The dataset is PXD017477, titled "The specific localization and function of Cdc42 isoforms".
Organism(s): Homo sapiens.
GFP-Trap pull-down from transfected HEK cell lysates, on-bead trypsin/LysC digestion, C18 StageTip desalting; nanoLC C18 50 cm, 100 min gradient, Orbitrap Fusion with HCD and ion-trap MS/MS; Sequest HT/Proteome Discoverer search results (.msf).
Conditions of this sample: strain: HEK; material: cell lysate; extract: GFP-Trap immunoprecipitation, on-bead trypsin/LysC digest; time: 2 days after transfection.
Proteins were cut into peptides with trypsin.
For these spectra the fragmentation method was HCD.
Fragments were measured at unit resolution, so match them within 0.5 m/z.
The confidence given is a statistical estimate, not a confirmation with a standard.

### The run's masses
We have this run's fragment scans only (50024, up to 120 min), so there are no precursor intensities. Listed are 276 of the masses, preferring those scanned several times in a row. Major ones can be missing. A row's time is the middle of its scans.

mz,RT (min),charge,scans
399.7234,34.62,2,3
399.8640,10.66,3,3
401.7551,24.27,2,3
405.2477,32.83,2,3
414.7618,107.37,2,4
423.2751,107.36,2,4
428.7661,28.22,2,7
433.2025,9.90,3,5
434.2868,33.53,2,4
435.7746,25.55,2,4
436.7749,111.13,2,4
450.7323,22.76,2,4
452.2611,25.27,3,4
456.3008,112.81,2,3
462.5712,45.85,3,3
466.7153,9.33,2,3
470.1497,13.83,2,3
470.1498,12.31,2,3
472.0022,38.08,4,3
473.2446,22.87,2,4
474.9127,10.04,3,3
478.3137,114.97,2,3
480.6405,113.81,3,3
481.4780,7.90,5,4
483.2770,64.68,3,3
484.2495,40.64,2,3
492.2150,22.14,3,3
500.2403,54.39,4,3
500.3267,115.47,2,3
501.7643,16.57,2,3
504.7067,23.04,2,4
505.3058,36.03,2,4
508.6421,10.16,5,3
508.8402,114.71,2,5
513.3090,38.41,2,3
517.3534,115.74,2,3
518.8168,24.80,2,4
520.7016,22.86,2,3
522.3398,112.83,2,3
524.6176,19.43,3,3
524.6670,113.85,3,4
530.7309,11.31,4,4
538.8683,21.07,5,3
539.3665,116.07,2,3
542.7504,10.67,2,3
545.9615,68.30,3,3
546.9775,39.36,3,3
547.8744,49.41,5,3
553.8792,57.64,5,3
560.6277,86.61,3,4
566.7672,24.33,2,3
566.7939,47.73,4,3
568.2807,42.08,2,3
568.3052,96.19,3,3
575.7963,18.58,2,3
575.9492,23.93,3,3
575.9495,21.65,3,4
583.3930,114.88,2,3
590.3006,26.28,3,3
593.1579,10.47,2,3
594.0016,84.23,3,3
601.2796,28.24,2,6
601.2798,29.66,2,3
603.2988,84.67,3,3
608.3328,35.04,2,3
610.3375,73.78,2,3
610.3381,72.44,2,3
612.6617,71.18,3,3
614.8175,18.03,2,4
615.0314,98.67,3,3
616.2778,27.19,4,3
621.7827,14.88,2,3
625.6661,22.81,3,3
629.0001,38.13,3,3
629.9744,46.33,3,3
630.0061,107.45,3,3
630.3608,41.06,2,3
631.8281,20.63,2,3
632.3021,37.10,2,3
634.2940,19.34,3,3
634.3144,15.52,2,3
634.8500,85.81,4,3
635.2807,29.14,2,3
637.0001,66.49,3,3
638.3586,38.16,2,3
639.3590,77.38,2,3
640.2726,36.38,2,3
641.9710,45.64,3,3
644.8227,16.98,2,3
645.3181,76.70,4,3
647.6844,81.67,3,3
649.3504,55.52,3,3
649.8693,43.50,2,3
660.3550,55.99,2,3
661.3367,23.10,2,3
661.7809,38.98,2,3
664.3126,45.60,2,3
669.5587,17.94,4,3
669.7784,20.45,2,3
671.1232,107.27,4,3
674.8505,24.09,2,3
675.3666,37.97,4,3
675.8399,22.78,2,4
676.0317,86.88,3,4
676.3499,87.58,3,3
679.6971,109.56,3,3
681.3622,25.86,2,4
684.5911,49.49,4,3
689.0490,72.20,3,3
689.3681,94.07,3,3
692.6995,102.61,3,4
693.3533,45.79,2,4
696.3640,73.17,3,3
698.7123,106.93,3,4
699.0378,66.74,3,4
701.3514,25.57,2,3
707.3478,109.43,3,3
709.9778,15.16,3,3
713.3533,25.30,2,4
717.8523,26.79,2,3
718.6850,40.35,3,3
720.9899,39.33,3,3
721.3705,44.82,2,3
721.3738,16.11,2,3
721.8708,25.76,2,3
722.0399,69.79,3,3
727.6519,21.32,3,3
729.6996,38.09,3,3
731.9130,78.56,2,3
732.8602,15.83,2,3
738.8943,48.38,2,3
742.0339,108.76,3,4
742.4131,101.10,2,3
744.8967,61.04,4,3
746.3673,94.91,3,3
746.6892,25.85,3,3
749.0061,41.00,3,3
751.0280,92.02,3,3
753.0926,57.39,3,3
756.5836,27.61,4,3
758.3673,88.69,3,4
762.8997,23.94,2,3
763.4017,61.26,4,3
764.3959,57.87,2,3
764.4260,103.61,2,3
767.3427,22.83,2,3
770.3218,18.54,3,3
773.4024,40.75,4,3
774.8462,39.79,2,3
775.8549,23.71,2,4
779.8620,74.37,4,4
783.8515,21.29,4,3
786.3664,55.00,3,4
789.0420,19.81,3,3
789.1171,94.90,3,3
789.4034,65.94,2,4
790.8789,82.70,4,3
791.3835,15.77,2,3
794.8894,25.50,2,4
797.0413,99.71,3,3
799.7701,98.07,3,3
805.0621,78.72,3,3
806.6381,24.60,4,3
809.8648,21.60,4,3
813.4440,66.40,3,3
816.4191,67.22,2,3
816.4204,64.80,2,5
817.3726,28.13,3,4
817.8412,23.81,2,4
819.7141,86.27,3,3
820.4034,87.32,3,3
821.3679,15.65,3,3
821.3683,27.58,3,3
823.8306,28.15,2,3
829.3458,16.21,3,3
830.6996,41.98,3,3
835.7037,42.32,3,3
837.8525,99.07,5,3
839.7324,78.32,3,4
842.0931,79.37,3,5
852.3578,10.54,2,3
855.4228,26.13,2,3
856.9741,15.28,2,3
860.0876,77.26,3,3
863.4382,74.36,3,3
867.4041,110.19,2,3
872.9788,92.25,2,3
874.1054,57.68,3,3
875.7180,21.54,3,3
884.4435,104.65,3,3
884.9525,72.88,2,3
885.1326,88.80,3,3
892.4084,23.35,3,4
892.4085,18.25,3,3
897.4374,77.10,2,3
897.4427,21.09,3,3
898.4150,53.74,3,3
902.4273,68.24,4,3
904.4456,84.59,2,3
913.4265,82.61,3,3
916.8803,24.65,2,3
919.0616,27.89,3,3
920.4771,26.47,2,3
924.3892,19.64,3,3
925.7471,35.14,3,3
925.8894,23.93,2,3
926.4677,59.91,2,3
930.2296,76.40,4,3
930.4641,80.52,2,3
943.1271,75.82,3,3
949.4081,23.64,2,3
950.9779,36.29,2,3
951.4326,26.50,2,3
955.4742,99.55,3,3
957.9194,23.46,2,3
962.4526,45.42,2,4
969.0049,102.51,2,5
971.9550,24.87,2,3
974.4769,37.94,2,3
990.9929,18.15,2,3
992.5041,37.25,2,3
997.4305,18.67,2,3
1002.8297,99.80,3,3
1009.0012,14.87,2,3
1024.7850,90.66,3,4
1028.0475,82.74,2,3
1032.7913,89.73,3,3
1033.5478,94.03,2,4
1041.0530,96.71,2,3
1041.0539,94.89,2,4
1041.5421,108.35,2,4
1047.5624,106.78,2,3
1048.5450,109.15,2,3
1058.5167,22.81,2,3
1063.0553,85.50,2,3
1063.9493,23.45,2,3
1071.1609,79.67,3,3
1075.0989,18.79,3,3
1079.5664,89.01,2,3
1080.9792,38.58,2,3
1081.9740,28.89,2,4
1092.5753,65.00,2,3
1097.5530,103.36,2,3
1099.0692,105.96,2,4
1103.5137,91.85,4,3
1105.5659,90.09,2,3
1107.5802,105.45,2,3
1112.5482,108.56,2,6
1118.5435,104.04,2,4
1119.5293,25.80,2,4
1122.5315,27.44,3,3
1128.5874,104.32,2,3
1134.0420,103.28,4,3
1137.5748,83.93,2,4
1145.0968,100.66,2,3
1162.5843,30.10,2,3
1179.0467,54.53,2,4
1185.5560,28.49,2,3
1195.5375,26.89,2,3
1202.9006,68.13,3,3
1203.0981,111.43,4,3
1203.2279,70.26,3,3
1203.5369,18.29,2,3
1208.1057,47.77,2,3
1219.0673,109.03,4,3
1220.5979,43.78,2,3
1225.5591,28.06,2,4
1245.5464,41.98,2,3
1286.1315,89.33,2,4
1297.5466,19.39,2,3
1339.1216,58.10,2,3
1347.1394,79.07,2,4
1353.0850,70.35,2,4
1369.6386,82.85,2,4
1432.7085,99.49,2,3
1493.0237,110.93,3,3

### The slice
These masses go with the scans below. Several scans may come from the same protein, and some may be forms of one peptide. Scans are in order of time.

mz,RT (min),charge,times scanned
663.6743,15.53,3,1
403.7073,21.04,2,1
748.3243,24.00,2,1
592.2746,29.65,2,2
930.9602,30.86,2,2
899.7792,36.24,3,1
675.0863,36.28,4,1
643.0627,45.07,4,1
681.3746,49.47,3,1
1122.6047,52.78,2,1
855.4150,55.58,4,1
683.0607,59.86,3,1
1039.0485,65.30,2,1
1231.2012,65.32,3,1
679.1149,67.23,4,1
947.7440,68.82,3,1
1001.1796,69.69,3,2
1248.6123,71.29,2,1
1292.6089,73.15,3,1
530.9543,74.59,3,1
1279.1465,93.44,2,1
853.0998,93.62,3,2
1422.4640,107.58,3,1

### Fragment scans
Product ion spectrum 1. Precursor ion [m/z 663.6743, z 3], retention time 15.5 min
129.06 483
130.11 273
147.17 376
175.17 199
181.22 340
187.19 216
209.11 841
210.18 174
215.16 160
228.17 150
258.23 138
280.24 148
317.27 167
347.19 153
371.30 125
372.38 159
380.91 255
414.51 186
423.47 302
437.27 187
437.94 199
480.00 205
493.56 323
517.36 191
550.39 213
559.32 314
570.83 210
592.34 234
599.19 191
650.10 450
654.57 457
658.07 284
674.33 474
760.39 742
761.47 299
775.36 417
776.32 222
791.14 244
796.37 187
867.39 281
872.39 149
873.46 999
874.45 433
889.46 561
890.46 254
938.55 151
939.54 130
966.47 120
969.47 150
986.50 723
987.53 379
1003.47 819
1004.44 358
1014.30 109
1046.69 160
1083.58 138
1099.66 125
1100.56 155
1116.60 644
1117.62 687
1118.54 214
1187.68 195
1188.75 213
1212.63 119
Ions assigned:
| m/z | ion |
|---|---|
| 147.17 | y1 |
| 317.27 | y3 |
| 559.32 | y5 |
| 280.24 | y5++ |
| 674.33 | y6 |
| 775.36 | y7 |
| 889.46 | y8 |
| 1003.47 | y9 |
| 1116.60 | y10 |
| 867.39 | y16++ |
| 371.30 | b4 |
| 760.39 | b7 |
| 380.91 | b7++ |
| 873.46 | b8 |
| 437.27 | b8++ |
| 986.50 | b9 |
| 1100.56 | b10 |
| 872.39 | y8-NH3 |
| 1212.63 | y11-NH3 |
| 969.47 | b9-NH3 |
| 1083.58 | b10-NH3 |
| 129.06 | y1-H2O or b2++ |
| 761.47 | b7 13C |
| 776.32 | y7 13C |
| 874.45 | b8 13C |
| 890.46 | y8 13C |
| 987.53 | b9 13C |
| 1004.44 | y9 13C |
Peptide: KKGGEMEILNNTDNQGIK [high, 99%]

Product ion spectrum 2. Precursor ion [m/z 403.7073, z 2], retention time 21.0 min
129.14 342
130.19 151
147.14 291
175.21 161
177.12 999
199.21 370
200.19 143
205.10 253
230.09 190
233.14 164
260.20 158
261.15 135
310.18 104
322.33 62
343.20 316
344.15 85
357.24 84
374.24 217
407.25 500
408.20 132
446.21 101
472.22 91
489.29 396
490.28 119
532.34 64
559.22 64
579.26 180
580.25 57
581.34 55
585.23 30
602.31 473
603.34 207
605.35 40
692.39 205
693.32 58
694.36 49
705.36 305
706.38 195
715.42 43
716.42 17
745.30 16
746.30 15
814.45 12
Ions assigned:
| m/z | ion |
|---|---|
| 147.14 | y1 |
| 260.20 | y2 |
| 374.24 | y3 |
| 489.29 | y4 |
| 602.31 | y5 |
| 705.36 | y6 |
| 205.10 | b2 |
| 129.14 | y1-H2O |
| 357.24 | y3-NH3 |
| 472.22 | y4-NH3 |
| 585.23 | y5-NH3 |
| 177.12 | a2 |
| 490.28 | y4 13C |
| 603.34 | y5 13C |
Peptide: TCLDNLK [fairly high, 90%]

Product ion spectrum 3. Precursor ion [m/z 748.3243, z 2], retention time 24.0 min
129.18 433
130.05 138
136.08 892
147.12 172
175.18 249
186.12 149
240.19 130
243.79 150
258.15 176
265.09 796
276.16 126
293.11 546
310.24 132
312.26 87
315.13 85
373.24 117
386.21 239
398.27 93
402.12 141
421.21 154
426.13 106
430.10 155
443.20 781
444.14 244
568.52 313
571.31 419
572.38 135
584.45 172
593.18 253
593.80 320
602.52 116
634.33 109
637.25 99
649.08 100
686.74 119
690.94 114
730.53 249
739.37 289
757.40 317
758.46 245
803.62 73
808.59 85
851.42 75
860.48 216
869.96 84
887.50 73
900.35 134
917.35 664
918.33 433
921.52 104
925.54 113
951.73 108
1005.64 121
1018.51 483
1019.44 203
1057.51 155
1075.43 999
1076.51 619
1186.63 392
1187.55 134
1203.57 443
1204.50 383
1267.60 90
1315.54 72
Ions assigned:
| m/z | ion |
|---|---|
| 175.18 | y1 |
| 386.21 | y3 |
| 443.20 | y4 |
| 571.31 | y5 |
| 757.40 | y6 |
| 860.48 | y7 |
| 917.35 | y8 |
| 1018.51 | y9 |
| 1075.43 | y10 |
| 1203.57 | y11 |
| 602.52 | y11++ |
| 293.11 | b2 |
| 421.21 | b3 |
| 900.35 | y8-NH3 |
| 1057.51 | y10-H2O |
| 1315.54 | y12-NH3 |
| 265.09 | a2 |
| 444.14 | y4 13C |
| 572.38 | y5 13C |
| 918.33 | y8 13C |
| 1019.44 | y9 13C |
| 1076.51 | y10 13C |
| 1204.50 | y11 13C |
Peptide: YEQGTGCWQGPNR [fairly high, 90%]

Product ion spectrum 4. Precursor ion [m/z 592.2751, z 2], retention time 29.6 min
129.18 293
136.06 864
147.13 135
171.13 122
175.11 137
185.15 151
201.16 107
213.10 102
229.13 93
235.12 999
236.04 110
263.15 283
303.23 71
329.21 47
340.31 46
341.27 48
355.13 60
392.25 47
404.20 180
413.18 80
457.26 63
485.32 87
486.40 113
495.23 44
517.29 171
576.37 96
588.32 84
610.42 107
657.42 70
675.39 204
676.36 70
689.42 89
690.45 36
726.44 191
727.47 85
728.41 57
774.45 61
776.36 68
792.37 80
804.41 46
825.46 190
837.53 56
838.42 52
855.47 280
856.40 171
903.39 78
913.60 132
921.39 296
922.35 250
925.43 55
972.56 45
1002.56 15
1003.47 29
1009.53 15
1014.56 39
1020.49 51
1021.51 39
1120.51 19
Ions assigned:
| m/z | ion |
|---|---|
| 175.11 | y1 |
| 855.47 | y6 |
| 329.21 | b3 |
| 457.26 | b4 |
| 229.13 | b4++ |
| 588.32 | b5 |
| 1009.53 | b8 |
| 837.53 | y6-H2O |
| 136.06 | immonium Y |
| 856.40 | y6 13C |
Peptide: KAEQMEYER [fairly high, 95%]

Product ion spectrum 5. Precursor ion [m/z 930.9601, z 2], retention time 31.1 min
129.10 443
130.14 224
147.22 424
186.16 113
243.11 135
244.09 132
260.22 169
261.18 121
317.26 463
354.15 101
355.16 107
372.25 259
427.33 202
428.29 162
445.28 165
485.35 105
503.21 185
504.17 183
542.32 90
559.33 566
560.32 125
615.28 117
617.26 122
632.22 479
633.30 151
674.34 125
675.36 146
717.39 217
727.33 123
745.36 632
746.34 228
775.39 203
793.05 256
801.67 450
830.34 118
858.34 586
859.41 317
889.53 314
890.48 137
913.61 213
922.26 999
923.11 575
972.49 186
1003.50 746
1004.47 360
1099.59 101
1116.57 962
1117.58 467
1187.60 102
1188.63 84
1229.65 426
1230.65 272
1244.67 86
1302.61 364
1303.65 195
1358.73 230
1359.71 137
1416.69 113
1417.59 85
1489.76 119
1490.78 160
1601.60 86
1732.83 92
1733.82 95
Against scan 1, the neutral mass is about 128.10 Da lighter. The peaks in common include scan 1's y1, y3, y5, y6, y7, y8, y9 and y10. Shifted by that mass: scan 1's b4 to 243.11 (b3 here), b7 to 632.22 (b6 here), b8 to 745.36 (b7 here), b10 to 972.49 (b9 here).
Ions assigned:
| m/z | ion |
|---|---|
| 147.22 | y1 |
| 260.22 | y2 |
| 317.26 | y3 |
| 445.28 | y4 |
| 559.33 | y5 |
| 674.34 | y6 |
| 775.39 | y7 |
| 889.53 | y8 |
| 1003.50 | y9 |
| 1116.57 | y10 |
| 1229.65 | y11 |
| 1358.73 | y12 |
| 1489.76 | y13 |
| 1732.83 | y16 |
| 186.16 | b2 |
| 243.11 | b3 |
| 372.25 | b4 |
| 503.21 | b5 |
| 632.22 | b6 |
| 745.36 | b7 |
| 972.49 | b9 |
| 1187.60 | b11 |
| 1302.61 | b12 |
| 1416.69 | b13 |
| 1601.60 | b15 |
| 801.67 | b15++ |
| 129.10 | y1-H2O |
| 427.33 | y4-H2O |
| 542.32 | y5-NH3 |
| 1099.59 | y10-NH3 |
| 354.15 | b4-H2O |
| 355.16 | b4-NH3 |
| 485.35 | b5-H2O |
| 615.28 | b6-NH3 |
| 727.33 | b7-H2O |
| 717.39 | a7 |
| 858.34 | b8 or b16++ |
| 922.26 | p-H2O++ |
| 560.32 | y5 13C |
| 633.30 | b6 13C |
| 746.34 | b7 13C |
| 890.48 | y8 13C |
| 1004.47 | y9 13C |
| 1117.58 | y10 13C |
| 1188.63 | b11 13C |
| 1230.65 | y11 13C |
| 1303.65 | b12 13C |
| 1359.71 | y12 13C |
| 1417.59 | b13 13C |
| 1733.82 | y16 13C |
Peptide: KGGEMEILNNTDNQGIK [high, 99%]

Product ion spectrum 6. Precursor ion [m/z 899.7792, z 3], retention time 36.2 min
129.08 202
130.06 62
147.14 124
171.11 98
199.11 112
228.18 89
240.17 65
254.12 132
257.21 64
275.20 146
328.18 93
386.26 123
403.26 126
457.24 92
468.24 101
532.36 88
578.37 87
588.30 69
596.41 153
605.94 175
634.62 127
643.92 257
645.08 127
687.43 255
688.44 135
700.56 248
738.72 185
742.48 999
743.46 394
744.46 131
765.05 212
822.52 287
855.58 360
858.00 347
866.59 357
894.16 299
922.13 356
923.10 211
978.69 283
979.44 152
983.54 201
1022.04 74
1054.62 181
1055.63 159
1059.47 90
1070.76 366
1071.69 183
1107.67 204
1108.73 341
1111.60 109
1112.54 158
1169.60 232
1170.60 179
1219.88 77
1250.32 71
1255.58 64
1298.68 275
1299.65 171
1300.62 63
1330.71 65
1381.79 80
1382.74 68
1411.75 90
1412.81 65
Ions assigned:
| m/z | ion |
|---|---|
| 147.14 | y1 |
| 275.20 | y2 |
| 403.26 | y3 |
| 532.36 | y4 |
| 742.48 | y6 |
| 855.58 | y7 |
| 983.54 | y8 |
| 1054.62 | y9 |
| 1169.60 | y10 |
| 1411.75 | y12 |
| 1250.32 | y21++ |
| 866.59 | y22+++ |
| 199.11 | b2 |
| 328.18 | b3 |
| 457.24 | b4 |
| 588.30 | b5 |
| 578.37 | b10++ |
| 643.92 | b11++ |
| 700.56 | b12++ |
| 765.05 | b13++ |
| 822.52 | b14++ |
| 858.00 | b15++ |
| 922.13 | b16++ |
| 978.69 | b17++ |
| 129.08 | y1-H2O |
| 257.21 | y2-H2O |
| 386.26 | y3-NH3 |
| 171.11 | a2 |
| 1298.68 | y11 or y22++ |
| 894.16 | p-H2O+++ |
| 743.46 | y6 13C |
| 1170.60 | y10 13C |
| 1412.81 | y12 13C |
Peptide: TPEEMKHSQSMIEDAQLPLEQKK [high, 99%]

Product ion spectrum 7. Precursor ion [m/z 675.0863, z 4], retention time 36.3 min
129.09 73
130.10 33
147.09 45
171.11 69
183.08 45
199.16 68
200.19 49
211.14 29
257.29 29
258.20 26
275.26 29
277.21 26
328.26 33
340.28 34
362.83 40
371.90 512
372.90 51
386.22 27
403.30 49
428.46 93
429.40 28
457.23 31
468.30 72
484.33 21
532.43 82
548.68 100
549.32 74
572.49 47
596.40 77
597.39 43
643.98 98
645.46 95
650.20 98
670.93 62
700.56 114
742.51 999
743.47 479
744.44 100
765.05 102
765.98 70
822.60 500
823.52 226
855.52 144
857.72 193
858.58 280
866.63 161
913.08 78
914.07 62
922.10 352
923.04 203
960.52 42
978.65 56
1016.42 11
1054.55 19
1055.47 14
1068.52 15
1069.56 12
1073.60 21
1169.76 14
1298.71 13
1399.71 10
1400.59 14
Same neutral mass as scan 6, at another charge and at about the same time. Recurring here: scan 6's b17++, y1, y2, y3, y4, y6, y7 and y10.
Ions assigned:
| m/z | ion |
|---|---|
| 147.09 | y1 |
| 275.26 | y2 |
| 403.30 | y3 |
| 532.43 | y4 |
| 645.46 | y5 |
| 742.51 | y6 |
| 371.90 | y6++ |
| 855.52 | y7 |
| 428.46 | y7++ |
| 1169.76 | y10 |
| 1298.71 | y11 |
| 650.20 | y11++ |
| 199.16 | b2 |
| 328.26 | b3 |
| 457.23 | b4 |
| 1068.52 | b9 |
| 643.98 | b11++ |
| 1399.71 | b12 |
| 700.56 | b12++ |
| 765.05 | b13++ |
| 822.60 | b14++ |
| 548.68 | b14+++ |
| 857.72 | b15++ |
| 922.10 | b16++ |
| 978.65 | b17++ |
| 257.29 | y2-H2O |
| 386.22 | y3-NH3 |
| 913.08 | b16-H2O++ |
| 171.11 | a2 |
| 670.93 | p-H2O++++ |
| 743.47 | y6 13C |
| 1069.56 | b9 13C |
Peptide: TPEEMKHSQSMIEDAQLPLEQKK [high, 99%]

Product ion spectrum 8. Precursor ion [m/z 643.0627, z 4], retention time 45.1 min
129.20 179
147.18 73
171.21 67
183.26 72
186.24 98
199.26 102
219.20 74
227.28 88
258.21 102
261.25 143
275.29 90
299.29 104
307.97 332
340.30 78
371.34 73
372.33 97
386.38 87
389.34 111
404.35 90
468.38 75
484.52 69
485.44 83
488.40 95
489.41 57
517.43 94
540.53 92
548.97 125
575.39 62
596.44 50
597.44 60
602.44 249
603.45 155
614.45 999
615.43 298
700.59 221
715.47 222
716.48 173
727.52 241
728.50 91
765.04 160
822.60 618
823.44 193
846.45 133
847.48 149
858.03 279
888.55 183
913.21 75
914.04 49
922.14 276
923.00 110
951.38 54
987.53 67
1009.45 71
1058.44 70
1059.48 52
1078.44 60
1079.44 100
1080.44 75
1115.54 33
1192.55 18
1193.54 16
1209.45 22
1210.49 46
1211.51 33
Relative to scan 6, the neutral mass is about 128.09 Da lighter. The peaks in common include that scan's b2, b12++, b13++, b14++, b15++, b16++ and y1. Moved by the same mass: scan 6's y3 to 275.29 (y2 here), y4 to 404.35 (y3 here), y6 to 614.45 (y5 here), y7 to 727.52 (y6 here).
Ions assigned:
| m/z | ion |
|---|---|
| 147.18 | y1 |
| 275.29 | y2 |
| 404.35 | y3 |
| 517.43 | y4 |
| 614.45 | y5 |
| 307.97 | y5++ |
| 727.52 | y6 |
| 199.26 | b2 |
| 700.59 | b12++ |
| 765.04 | b13++ |
| 822.60 | b14++ |
| 548.97 | b14+++ |
| 858.03 | b15++ |
| 922.14 | b16++ |
| 129.20 | y1-H2O |
| 258.21 | y2-NH3 |
| 386.38 | y3-H2O |
| 596.44 | y5-H2O |
| 597.44 | y5-NH3 |
| 913.21 | b16-H2O++ |
| 171.21 | a2 |
| 615.43 | y5 13C |
| 728.50 | y6 13C |
Peptide: TPEEMKHSQSMIEDAQLPLEQK [high, 99%]

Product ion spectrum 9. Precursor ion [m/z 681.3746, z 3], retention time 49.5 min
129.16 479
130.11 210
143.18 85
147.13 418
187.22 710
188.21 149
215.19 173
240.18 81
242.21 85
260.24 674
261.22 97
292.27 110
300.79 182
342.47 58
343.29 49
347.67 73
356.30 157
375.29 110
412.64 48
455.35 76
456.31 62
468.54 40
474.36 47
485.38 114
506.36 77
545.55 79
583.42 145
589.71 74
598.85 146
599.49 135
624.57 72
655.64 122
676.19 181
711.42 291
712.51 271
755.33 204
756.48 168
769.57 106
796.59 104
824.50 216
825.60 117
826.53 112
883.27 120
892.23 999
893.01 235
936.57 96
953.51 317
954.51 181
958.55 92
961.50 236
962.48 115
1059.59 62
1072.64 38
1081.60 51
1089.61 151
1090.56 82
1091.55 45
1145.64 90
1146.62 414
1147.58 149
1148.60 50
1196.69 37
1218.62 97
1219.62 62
Ions assigned:
| m/z | ion |
|---|---|
| 147.13 | y1 |
| 260.24 | y2 |
| 375.29 | y3 |
| 506.36 | y4 |
| 961.50 | y8 |
| 1089.61 | y9 |
| 545.55 | y9++ |
| 1218.62 | y10 |
| 455.35 | b4 |
| 583.42 | b5 |
| 292.27 | b5++ |
| 711.42 | b6 |
| 356.30 | b6++ |
| 824.50 | b7 |
| 412.64 | b7++ |
| 953.51 | b8 |
| 1081.60 | b9 |
| 1196.69 | b10 |
| 598.85 | b10++ |
| 655.64 | b11++ |
| 892.23 | b15++ |
| 129.16 | y1-H2O |
| 1072.64 | y9-NH3 |
| 242.21 | a2 or y2-H2O |
| 825.60 | b7 13C |
| 954.51 | b8 13C |
| 962.48 | y8 13C |
| 1090.56 | y9 13C |
| 1219.62 | y10 13C |
Peptide: IRANQQLEKDLNLMDIK [high, 99%]

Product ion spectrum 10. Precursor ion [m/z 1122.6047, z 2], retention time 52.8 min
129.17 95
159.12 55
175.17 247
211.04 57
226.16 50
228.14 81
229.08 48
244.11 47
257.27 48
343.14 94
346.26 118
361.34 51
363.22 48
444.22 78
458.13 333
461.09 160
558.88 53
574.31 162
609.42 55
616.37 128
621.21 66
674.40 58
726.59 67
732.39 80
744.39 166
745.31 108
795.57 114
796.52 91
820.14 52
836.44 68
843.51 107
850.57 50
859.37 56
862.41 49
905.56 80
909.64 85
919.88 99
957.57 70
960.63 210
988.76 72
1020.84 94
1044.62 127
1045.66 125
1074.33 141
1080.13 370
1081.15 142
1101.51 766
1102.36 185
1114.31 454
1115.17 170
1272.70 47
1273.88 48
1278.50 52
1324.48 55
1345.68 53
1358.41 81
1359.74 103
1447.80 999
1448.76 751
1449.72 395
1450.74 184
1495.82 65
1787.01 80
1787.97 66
Ions assigned:
| m/z | ion |
|---|---|
| 175.17 | y1 |
| 795.57 | y7 |
| 909.64 | y8 |
| 1495.82 | y14 |
| 1787.01 | y16 |
| 228.14 | b2 |
| 343.14 | b3 |
| 458.13 | b4 |
| 621.21 | b5 |
| 850.57 | b7 |
| 211.04 | b2-NH3 |
| 732.39 | b6-NH3 |
| 1044.62 | b9-H2O |
| 1101.51 | b10-H2O |
| 1102.36 | b10-H2O 13C |
| 1787.97 | y16 13C |
Peptide: ARDDYKTLVGSENPPLTVIR [fairly high, 90%]

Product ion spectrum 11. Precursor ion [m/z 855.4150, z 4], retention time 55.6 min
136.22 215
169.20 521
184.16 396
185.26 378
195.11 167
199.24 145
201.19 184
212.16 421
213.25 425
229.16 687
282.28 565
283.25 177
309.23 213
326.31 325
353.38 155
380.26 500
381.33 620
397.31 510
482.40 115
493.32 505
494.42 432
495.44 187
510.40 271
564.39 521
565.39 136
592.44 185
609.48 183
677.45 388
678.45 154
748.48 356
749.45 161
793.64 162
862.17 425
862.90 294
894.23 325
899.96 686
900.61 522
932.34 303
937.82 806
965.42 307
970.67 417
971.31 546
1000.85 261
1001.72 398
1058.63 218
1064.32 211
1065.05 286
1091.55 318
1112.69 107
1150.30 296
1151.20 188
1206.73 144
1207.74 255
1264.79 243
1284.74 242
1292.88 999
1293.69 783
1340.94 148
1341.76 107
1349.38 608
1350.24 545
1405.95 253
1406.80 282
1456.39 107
Ions assigned:
| m/z | ion |
|---|---|
| 493.32 | y4 |
| 564.39 | y5 |
| 677.45 | y6 |
| 748.48 | y7 |
| 1091.55 | y11 |
| 1206.73 | y12 |
| 793.64 | y15++ |
| 932.34 | y17++ |
| 1000.85 | y18++ |
| 1150.30 | y21++ |
| 1292.88 | y24++ |
| 862.17 | y24+++ |
| 1349.38 | y25++ |
| 899.96 | y25+++ |
| 1405.95 | y26++ |
| 937.82 | y26+++ |
| 970.67 | y27+++ |
| 1064.32 | y30+++ |
| 229.16 | b2 |
| 326.31 | b3 |
| 397.31 | b4 |
| 199.24 | b4++ |
| 510.40 | b5 |
| 609.48 | b6 |
| 1112.69 | y20-H2O++ |
| 212.16 | b2-NH3 |
| 309.23 | b3-NH3 |
| 380.26 | b4-NH3 |
| 592.44 | b6-NH3 |
| 201.19 | a2 |
| 482.40 | a5 or y9++ |
| 136.22 | immonium Y |
| 565.39 | y5 13C |
| 678.45 | y6 13C |
| 749.45 | y7 13C |
Peptide: NNPAIVIIGNNGQIHYDHQNDGASQALASCQR [fairly high, 90%]

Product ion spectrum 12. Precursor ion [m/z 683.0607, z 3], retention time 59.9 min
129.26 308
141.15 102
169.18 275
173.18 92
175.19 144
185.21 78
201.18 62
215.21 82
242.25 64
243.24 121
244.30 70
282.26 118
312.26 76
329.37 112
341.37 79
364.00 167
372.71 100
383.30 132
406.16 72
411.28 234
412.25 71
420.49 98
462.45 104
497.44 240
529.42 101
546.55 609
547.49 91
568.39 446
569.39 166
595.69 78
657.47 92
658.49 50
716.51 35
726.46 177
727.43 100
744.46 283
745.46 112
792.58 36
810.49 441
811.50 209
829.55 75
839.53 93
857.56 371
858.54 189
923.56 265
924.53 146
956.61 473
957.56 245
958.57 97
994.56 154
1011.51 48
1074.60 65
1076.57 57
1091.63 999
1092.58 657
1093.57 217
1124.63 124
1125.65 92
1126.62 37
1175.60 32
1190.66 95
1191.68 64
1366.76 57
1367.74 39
Ions assigned:
| m/z | ion |
|---|---|
| 175.19 | y1 |
| 383.30 | y3 |
| 497.44 | y4 |
| 568.39 | y5 |
| 341.37 | y6++ |
| 810.49 | y7 |
| 923.56 | y8 |
| 462.45 | y8++ |
| 994.56 | y9 |
| 1091.63 | y10 |
| 546.55 | y10++ |
| 1190.66 | y11 |
| 242.25 | b2 |
| 529.42 | b5 |
| 657.47 | b6 |
| 744.46 | b7 |
| 372.71 | b7++ |
| 857.56 | b8 |
| 956.61 | b9 |
| 1124.63 | b11 |
| 1366.76 | b13 |
| 792.58 | y7-H2O |
| 1074.60 | y10-NH3 |
| 726.46 | b7-H2O |
| 839.53 | b8-H2O |
| 716.51 | a7 |
| 829.55 | a8 |
| 329.37 | b6++ or b3 |
| 569.39 | y5 13C |
| 658.49 | b6 13C |
| 745.46 | b7 13C |
| 811.50 | y7 13C |
| 858.54 | b8 13C |
| 924.53 | y8 13C |
| 957.56 | b9 13C |
| 1092.58 | y10 13C |
| 1125.65 | b11 13C |
| 1191.68 | y11 13C |
| 1367.74 | b13 13C |
Peptide: KISSIQSIVPALEIANAHR [high, 99%]

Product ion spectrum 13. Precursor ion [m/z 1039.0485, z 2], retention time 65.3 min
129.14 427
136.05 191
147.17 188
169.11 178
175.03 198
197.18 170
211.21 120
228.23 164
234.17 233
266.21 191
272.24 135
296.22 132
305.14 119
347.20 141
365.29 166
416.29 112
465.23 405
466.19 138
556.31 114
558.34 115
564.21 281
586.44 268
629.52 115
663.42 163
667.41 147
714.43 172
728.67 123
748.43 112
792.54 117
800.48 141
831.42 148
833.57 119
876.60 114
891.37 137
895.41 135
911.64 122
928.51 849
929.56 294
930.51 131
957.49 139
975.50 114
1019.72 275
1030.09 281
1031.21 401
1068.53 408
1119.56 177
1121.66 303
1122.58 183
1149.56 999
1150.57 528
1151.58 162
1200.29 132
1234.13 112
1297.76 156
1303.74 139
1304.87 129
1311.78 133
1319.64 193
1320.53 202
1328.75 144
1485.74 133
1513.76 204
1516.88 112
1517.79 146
Ions assigned:
| m/z | ion |
|---|---|
| 147.17 | y1 |
| 234.17 | y2 |
| 305.14 | y3 |
| 465.23 | y5 |
| 564.21 | y6 |
| 663.42 | y7 |
| 831.42 | y9 |
| 928.51 | y10 |
| 228.23 | b2 |
| 748.43 | b6 |
| 1149.56 | b10 |
| 1513.76 | b14 |
| 129.14 | y1-H2O |
| 211.21 | b2-NH3 |
| 1121.66 | a10 |
| 1030.09 | p-H2O++ |
| 136.05 | immonium Y |
| 466.19 | y5 13C |
| 929.56 | y10 13C |
| 1150.57 | b10 13C |
Peptide: ARPYLFSNSLPPAVVGCASK [fairly high, 90%]

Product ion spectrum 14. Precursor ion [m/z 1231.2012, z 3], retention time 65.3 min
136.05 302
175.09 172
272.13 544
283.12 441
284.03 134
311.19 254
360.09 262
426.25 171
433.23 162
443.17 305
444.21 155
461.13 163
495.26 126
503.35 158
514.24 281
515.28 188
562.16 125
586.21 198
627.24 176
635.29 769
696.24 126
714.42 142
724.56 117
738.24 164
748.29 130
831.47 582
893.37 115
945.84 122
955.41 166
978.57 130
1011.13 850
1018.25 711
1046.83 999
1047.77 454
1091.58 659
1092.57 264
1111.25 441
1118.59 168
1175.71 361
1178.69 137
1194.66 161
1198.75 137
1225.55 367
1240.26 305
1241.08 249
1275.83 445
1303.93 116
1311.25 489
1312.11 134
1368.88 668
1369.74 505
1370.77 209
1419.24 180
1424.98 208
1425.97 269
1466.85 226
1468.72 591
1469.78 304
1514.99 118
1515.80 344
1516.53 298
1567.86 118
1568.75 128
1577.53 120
Ions assigned:
| m/z | ion |
|---|---|
| 175.09 | y1 |
| 433.23 | y4 |
| 562.16 | y5 |
| 748.29 | y7 |
| 1091.58 | y10 |
| 1046.83 | y19++ |
| 1111.25 | y20++ |
| 1175.71 | y21++ |
| 1240.26 | y22++ |
| 1275.83 | y23++ |
| 1311.25 | y24++ |
| 1368.88 | y25++ |
| 1424.98 | y26++ |
| 1468.72 | y27++ |
| 311.19 | b2 |
| 426.25 | b3 |
| 627.24 | b5 |
| 955.41 | b8 |
| 1178.69 | b21++ |
| 1515.80 | b27++ |
| 738.24 | b6-NH3 |
| 283.12 | a2 |
| 136.05 | immonium Y |
| 1092.57 | y10 13C |
Peptide: YFDNSQSLDAAEEEPSERGTEEDPVFSVENSGR selected as M+1 [medium, 80%]

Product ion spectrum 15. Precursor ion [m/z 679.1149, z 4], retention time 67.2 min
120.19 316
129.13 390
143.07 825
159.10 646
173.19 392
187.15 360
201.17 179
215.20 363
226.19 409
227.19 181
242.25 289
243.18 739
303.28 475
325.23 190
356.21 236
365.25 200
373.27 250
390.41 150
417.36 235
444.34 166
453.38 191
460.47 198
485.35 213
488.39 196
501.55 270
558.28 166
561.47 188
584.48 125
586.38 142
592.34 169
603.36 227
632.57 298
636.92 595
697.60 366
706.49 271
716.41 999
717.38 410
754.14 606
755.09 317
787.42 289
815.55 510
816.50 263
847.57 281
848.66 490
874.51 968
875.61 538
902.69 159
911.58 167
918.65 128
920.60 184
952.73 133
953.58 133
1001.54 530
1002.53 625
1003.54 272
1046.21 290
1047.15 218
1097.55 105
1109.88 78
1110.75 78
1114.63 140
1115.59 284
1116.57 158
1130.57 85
Ions assigned:
| m/z | ion |
|---|---|
| 303.28 | y2 |
| 716.41 | y6 |
| 815.55 | y7 |
| 1001.54 | y8 |
| 501.55 | y8++ |
| 1114.63 | y9 |
| 754.14 | y13++ |
| 1046.21 | y19++ |
| 1109.88 | y20++ |
| 1097.55 | y9-NH3 |
| 143.07 | a2 |
| 159.10 | immonium W |
| 717.38 | y6 13C |
| 816.50 | y7 13C |
Peptide: GLPQVKPETASVCSTTLWVGQLDKR [fairly high, 90%]

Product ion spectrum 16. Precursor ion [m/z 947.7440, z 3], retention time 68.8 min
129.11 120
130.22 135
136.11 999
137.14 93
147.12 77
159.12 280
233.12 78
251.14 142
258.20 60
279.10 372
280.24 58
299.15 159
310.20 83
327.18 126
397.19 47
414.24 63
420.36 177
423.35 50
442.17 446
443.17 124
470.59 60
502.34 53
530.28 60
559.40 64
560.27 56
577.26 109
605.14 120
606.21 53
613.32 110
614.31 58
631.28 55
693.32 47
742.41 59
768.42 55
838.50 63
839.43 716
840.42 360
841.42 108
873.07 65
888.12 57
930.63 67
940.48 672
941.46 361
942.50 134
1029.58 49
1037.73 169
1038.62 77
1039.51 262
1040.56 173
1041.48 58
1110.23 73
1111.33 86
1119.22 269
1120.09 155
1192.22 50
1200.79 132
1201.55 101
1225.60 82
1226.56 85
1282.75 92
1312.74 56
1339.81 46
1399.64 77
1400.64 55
Ions assigned:
| m/z | ion |
|---|---|
| 147.12 | y1 |
| 310.20 | y2 |
| 423.35 | y3 |
| 613.32 | y5 |
| 742.41 | y6 |
| 839.43 | y7 |
| 420.36 | y7++ |
| 940.48 | y8 |
| 1039.51 | y9 |
| 1225.60 | y10 |
| 1312.74 | y11 |
| 1399.64 | y12 |
| 1037.73 | y18++ |
| 1119.22 | y19++ |
| 1200.79 | y20++ |
| 279.10 | b2 |
| 442.17 | b3 |
| 605.14 | b4 |
| 768.42 | b5 |
| 129.11 | y1-H2O |
| 251.14 | a2 |
| 414.24 | a3 |
| 577.26 | a4 |
| 136.11 | immonium Y |
| 159.12 | immonium W |
| 443.17 | b3 13C |
| 606.21 | b4 13C |
| 614.31 | y5 13C |
| 840.42 | y7 13C |
| 941.46 | y8 13C |
| 1040.56 | y9 13C |
| 1400.64 | y12 13C |
Peptide: YDYYYNTDSKESSWVTPESCLYK [fairly high, 90%]

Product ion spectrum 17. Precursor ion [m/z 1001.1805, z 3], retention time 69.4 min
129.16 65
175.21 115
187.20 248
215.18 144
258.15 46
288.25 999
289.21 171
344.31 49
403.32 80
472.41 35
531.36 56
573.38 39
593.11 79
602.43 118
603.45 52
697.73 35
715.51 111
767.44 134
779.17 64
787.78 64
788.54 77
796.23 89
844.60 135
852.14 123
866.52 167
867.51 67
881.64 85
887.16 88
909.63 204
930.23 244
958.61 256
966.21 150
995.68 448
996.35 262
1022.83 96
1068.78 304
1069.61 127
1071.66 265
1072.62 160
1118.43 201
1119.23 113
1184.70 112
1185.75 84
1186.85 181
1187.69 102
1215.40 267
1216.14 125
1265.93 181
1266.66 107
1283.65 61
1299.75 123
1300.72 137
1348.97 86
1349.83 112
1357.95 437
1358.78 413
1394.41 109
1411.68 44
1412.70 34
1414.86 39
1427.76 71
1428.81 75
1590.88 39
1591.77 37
Ions assigned:
| m/z | ion |
|---|---|
| 175.21 | y1 |
| 288.25 | y2 |
| 403.32 | y3 |
| 531.36 | y4 |
| 602.43 | y5 |
| 715.51 | y6 |
| 844.60 | y7 |
| 958.61 | y8 |
| 1071.66 | y9 |
| 1184.70 | y10 |
| 593.11 | y10++ |
| 1299.75 | y11 |
| 1427.76 | y12 |
| 1590.88 | y13 |
| 796.23 | y13++ |
| 1068.78 | y18++ |
| 1118.43 | y19++ |
| 1186.85 | y20++ |
| 1215.40 | y21++ |
| 1265.93 | y22++ |
| 887.16 | y23+++ |
| 1394.41 | y24++ |
| 930.23 | y24+++ |
| 215.18 | b2 |
| 344.31 | b3 |
| 472.41 | b4 |
| 573.38 | b5 |
| 767.44 | b7 |
| 866.52 | b8 |
| 1283.65 | b12 |
| 1411.68 | b13 |
| 852.14 | b15++ |
| 909.63 | b16++ |
| 966.21 | b17++ |
| 1022.83 | b18++ |
| 1357.95 | b24++ |
| 1266.66 | b12-NH3 |
| 779.17 | b14-H2O++ |
| 1348.97 | b24-H2O++ |
| 187.20 | a2 |
| 603.45 | y5 13C |
| 867.51 | b8 13C |
| 1072.62 | y9 13C |
| 1185.75 | y10 13C |
| 1412.70 | b13 13C |
| 1428.81 | y12 13C |
| 1591.77 | y13 13C |
Peptide: TLEQTGHVSSENKYQDILNEIAKDIR [high, 99%]

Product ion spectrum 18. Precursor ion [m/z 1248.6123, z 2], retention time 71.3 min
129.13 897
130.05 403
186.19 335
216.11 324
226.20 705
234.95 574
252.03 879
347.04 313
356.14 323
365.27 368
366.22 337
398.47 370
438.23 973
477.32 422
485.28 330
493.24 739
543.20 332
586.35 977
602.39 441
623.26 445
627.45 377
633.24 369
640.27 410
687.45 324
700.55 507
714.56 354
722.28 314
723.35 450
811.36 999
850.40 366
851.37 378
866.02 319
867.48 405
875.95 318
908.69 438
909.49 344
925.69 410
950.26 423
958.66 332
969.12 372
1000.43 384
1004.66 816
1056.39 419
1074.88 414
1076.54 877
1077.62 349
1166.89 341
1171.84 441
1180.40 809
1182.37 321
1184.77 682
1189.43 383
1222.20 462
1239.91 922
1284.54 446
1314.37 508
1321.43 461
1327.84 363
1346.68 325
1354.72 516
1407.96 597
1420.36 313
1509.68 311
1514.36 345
Ions assigned:
| m/z | ion |
|---|---|
| 700.55 | y6 |
| 958.66 | y8 |
| 1180.40 | y20++ |
| 252.03 | b2 |
| 365.27 | b3 |
| 493.24 | b4 |
| 640.27 | b5 |
| 1076.54 | b9 |
| 1189.43 | b10 |
| 129.13 | y1-H2O |
| 1239.91 | p-H2O++ |
| 1077.62 | b9 13C |
Peptide: HNIQFSSFDIFSDEEVRQGLK [fairly high, 90%]

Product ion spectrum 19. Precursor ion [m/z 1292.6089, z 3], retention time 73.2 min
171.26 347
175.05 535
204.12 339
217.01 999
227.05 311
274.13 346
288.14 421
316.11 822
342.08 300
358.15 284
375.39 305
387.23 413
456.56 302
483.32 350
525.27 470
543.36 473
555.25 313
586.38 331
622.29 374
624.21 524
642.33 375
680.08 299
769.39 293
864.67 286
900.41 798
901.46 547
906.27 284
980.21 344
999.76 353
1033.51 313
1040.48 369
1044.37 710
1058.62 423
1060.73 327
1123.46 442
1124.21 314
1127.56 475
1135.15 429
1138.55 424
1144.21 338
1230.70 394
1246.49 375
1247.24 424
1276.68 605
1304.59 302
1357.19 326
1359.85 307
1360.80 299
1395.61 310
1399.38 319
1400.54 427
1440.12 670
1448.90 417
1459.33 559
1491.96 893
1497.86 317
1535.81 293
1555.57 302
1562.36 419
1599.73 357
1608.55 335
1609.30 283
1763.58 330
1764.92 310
Ions assigned:
| m/z | ion |
|---|---|
| 175.05 | y1 |
| 274.13 | y2 |
| 375.39 | y3 |
| 900.41 | y8 |
| 1127.56 | y10 |
| 1060.73 | y20++ |
| 1246.49 | y24++ |
| 1608.55 | y31++ |
| 217.01 | b2 |
| 316.11 | b3 |
| 387.23 | b4 |
| 358.15 | y3-NH3 |
| 288.14 | a3 |
| 901.46 | y8 13C |
Peptide: SEVASSVFSSSSTQGVTNHAPLSGESLTQVGSDCYTVR selected as M+1 [fairly high, 85%]

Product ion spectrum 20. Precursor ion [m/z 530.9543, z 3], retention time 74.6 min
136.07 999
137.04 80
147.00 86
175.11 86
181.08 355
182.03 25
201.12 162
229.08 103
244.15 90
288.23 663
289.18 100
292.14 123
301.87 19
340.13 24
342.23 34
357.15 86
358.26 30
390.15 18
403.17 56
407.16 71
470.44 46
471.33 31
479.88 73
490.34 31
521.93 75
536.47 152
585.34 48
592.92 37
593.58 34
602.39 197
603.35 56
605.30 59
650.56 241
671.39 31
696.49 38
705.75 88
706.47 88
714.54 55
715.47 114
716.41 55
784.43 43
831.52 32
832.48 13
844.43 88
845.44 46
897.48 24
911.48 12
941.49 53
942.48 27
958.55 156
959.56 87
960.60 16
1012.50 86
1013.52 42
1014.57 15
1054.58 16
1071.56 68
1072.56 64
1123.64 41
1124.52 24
Compared with scan 17, this peptide measures about 1410.68 Da lighter. Shared peaks include scan 17's y2, y3, y5, y6, y7, y8, y9 and y10++.
Ions assigned:
| m/z | ion |
|---|---|
| 175.11 | y1 |
| 288.23 | y2 |
| 403.17 | y3 |
| 602.39 | y5 |
| 715.47 | y6 |
| 844.43 | y7 |
| 958.55 | y8 |
| 479.88 | y8++ |
| 1071.56 | y9 |
| 536.47 | y9++ |
| 592.92 | y10++ |
| 650.56 | y11++ |
| 714.54 | y12++ |
| 292.14 | b2 |
| 407.16 | b3 |
| 585.34 | y5-NH3 |
| 941.49 | y8-NH3 |
| 521.93 | b9-H2O++ |
| 605.30 | a5 |
| 136.07 | immonium Y |
| 603.35 | y5 13C |
| 716.41 | y6 13C |
| 845.44 | y7 13C |
| 942.48 | y8-NH3 13C |
| 959.56 | y8 13C |
Peptide: YQDILNEIAKDIR [high, 99%]

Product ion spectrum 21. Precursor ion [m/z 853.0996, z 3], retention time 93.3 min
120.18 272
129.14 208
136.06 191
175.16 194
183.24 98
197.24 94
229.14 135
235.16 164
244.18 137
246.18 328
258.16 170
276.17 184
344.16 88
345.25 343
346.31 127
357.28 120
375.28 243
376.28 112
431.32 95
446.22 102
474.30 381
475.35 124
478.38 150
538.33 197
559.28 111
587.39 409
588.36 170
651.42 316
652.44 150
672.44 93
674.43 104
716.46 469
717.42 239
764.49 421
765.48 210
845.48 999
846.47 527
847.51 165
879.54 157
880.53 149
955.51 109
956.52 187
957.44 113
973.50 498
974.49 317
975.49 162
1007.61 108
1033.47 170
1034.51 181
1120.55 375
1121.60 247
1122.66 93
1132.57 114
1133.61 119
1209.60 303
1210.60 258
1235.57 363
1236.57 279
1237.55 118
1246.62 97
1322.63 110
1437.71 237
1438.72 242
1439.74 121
Ions assigned:
| m/z | ion |
|---|---|
| 175.16 | y1 |
| 246.18 | y2 |
| 345.25 | y3 |
| 474.30 | y4 |
| 587.39 | y5 |
| 716.46 | y6 |
| 845.48 | y7 |
| 973.50 | y8 |
| 1120.55 | y9 |
| 1235.57 | y10 |
| 276.17 | b2 |
| 375.28 | b3 |
| 538.33 | b4 |
| 651.42 | b5 |
| 764.49 | b6 |
| 879.54 | b7 |
| 1007.61 | b8 |
| 1209.60 | b10 |
| 1322.63 | b11 |
| 1437.71 | b12 |
| 229.14 | y2-NH3 |
| 955.51 | y8-H2O |
| 956.52 | y8-NH3 |
| 1132.57 | y19-H2O++ |
| 258.16 | b2-H2O |
| 357.28 | b3-H2O |
| 120.18 | immonium F |
| 136.06 | immonium Y |
| 475.35 | y4 13C |
| 588.36 | y5 13C |
| 652.44 | b5 13C |
| 717.42 | y6 13C |
| 765.48 | b6 13C |
| 846.47 | y7 13C |
| 957.44 | y8-NH3 13C |
| 974.49 | y8 13C |
| 1121.60 | y9 13C |
| 1210.60 | b10 13C |
| 1236.57 | y10 13C |
| 1438.72 | b12 13C |
Peptide: KFVYLLDQSDLDFQEELEVAR [high, 99%]

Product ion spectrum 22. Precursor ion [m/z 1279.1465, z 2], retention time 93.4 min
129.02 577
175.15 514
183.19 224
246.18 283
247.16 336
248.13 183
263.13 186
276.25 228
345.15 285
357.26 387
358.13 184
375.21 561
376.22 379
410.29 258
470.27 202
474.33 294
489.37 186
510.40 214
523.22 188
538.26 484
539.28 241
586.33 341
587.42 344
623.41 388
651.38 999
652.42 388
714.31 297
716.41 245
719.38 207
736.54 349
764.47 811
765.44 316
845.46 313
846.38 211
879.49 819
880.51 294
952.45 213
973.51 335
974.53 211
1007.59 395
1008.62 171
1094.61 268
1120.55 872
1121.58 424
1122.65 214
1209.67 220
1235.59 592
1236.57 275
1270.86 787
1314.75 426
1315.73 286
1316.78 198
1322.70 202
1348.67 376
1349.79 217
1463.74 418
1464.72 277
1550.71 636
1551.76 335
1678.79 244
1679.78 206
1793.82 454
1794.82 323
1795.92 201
Same neutral mass as scan 21, at another charge and at about the same time. Shared peaks include that scan's y3, y4, y5, y6, y7, y8, y9 and y10.
Ions assigned:
| m/z | ion |
|---|---|
| 175.15 | y1 |
| 246.18 | y2 |
| 345.15 | y3 |
| 474.33 | y4 |
| 587.42 | y5 |
| 716.41 | y6 |
| 845.46 | y7 |
| 973.51 | y8 |
| 1120.55 | y9 |
| 1235.59 | y10 |
| 1348.67 | y11 |
| 1463.74 | y12 |
| 1550.71 | y13 |
| 1678.79 | y14 |
| 1793.82 | y15 |
| 276.25 | b2 |
| 375.21 | b3 |
| 538.26 | b4 |
| 651.38 | b5 |
| 764.47 | b6 |
| 879.49 | b7 |
| 1007.59 | b8 |
| 1094.61 | b9 |
| 1209.67 | b10 |
| 1322.70 | b11 |
| 719.38 | b12++ |
| 357.26 | b3-H2O |
| 510.40 | a4 |
| 623.41 | a5 |
| 652.42 | b5 13C |
| 765.44 | b6 13C |
| 846.38 | y7 13C |
| 880.51 | b7 13C |
| 974.53 | y8 13C |
| 1008.62 | b8 13C |
| 1121.58 | y9 13C |
| 1236.57 | y10 13C |
| 1349.79 | y11 13C |
| 1464.72 | y12 13C |
| 1551.76 | y13 13C |
| 1679.78 | y14 13C |
| 1794.82 | y15 13C |
Peptide: KFVYLLDQSDLDFQEELEVAR [high, 99%]

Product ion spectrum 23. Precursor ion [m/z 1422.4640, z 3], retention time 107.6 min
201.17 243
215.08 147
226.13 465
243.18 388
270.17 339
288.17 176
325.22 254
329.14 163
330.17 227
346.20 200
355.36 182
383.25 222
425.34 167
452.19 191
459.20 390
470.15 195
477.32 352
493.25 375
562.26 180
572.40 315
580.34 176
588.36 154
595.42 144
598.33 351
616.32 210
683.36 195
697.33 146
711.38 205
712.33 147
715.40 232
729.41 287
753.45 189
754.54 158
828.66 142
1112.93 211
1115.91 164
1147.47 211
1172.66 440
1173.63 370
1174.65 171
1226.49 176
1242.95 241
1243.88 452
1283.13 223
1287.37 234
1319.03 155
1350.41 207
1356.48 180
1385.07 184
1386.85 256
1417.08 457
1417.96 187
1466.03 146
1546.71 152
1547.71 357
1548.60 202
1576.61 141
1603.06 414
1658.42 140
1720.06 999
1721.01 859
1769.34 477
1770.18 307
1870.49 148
Ions assigned:
| m/z | ion |
|---|---|
| 715.40 | y6 |
| 1172.66 | y11 |
| 1386.85 | y13 |
| 1769.34 | y33++ |
| 1385.07 | y39+++ |
| 201.17 | b2 |
| 288.17 | b3 |
| 616.32 | b6 |
| 729.41 | b7 |
| 1226.49 | b23++ |
| 1547.71 | b29++ |
| 697.33 | y6-H2O |
| 270.17 | b3-H2O |
| 383.25 | b4-H2O |
| 598.33 | b6-H2O |
| 711.38 | b7-H2O |
| 588.36 | a6 |
| 1173.63 | y11 13C |
Peptide: ISSIQSIVPALEIANAHRKPLVIIAEDVDGEALSTLVLNR [fairly high, 90%]

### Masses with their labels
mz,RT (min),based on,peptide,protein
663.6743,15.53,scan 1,KKGGEMEILNNTDNQGIK,IQGAP2
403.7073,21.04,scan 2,TCLDNLK,IQGAP2
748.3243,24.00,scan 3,YEQGTGCWQGPNR,PRKCSH
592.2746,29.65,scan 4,KAEQMEYER,a variant or close relative of ABCF1
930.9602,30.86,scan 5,KGGEMEILNNTDNQGIK,IQGAP2
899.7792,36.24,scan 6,TPEEMKHSQSMIEDAQLPLEQKK,IQGAP2
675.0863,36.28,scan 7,TPEEMKHSQSMIEDAQLPLEQKK,IQGAP2
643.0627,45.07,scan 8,TPEEMKHSQSMIEDAQLPLEQK,IQGAP2
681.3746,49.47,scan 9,IRANQQLEKDLNLMDIK,IQGAP2
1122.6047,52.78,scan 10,ARDDYKTLVGSENPPLTVIR,IQGAP2
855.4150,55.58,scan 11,NNPAIVIIGNNGQIHYDHQNDGASQALASCQR,LMAN1
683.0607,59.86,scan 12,KISSIQSIVPALEIANAHR,HSPD1
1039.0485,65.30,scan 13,ARPYLFSNSLPPAVVGCASK,GCAT
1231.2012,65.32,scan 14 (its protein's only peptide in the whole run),YFDNSQSLDAAEEEPSERGTEEDPVFSVENSGR selected as M+1 (uncertain),"TTC17, if the peptide is right (rests on one peptide)"
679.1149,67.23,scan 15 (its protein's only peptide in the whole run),GLPQVKPETASVCSTTLWVGQLDKR,SCAF4 (rests on one peptide)
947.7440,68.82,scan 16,YDYYYNTDSKESSWVTPESCLYK,IQGAP2
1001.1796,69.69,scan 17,TLEQTGHVSSENKYQDILNEIAKDIR,IQGAP2
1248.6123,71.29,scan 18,HNIQFSSFDIFSDEEVRQGLK,GLRX3
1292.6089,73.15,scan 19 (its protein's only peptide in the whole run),SEVASSVFSSSSTQGVTNHAPLSGESLTQVGSDCYTVR selected as M+1,OSBPL11 (rests on one peptide)
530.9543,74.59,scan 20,YQDILNEIAKDIR,IQGAP2
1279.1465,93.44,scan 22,KFVYLLDQSDLDFQEELEVAR,IQGAP2
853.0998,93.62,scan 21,KFVYLLDQSDLDFQEELEVAR,IQGAP2
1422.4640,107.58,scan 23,ISSIQSIVPALEIANAHRKPLVIIAEDVDGEALSTLVLNR,HSPD1

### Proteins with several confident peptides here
- Scans 1, 2, 5, 6, 7, 8, 9, 10, 16, 17, 20, 21 and 22: 11 peptides of Ras GTPase-activating-like protein IQGAP2 (IQGAP2, Q13576). These scans cover residues 609-631, 766-806, 815-831, 855-872, 1349-1371, 1380-1405 and 1448-1454 of its 1575 residues.
- Scans 12 and 23: 2 peptides of 60 kDa heat shock protein, mitochondrial (HSPD1, P10809). These scans cover residues 250-290 of its 573 residues.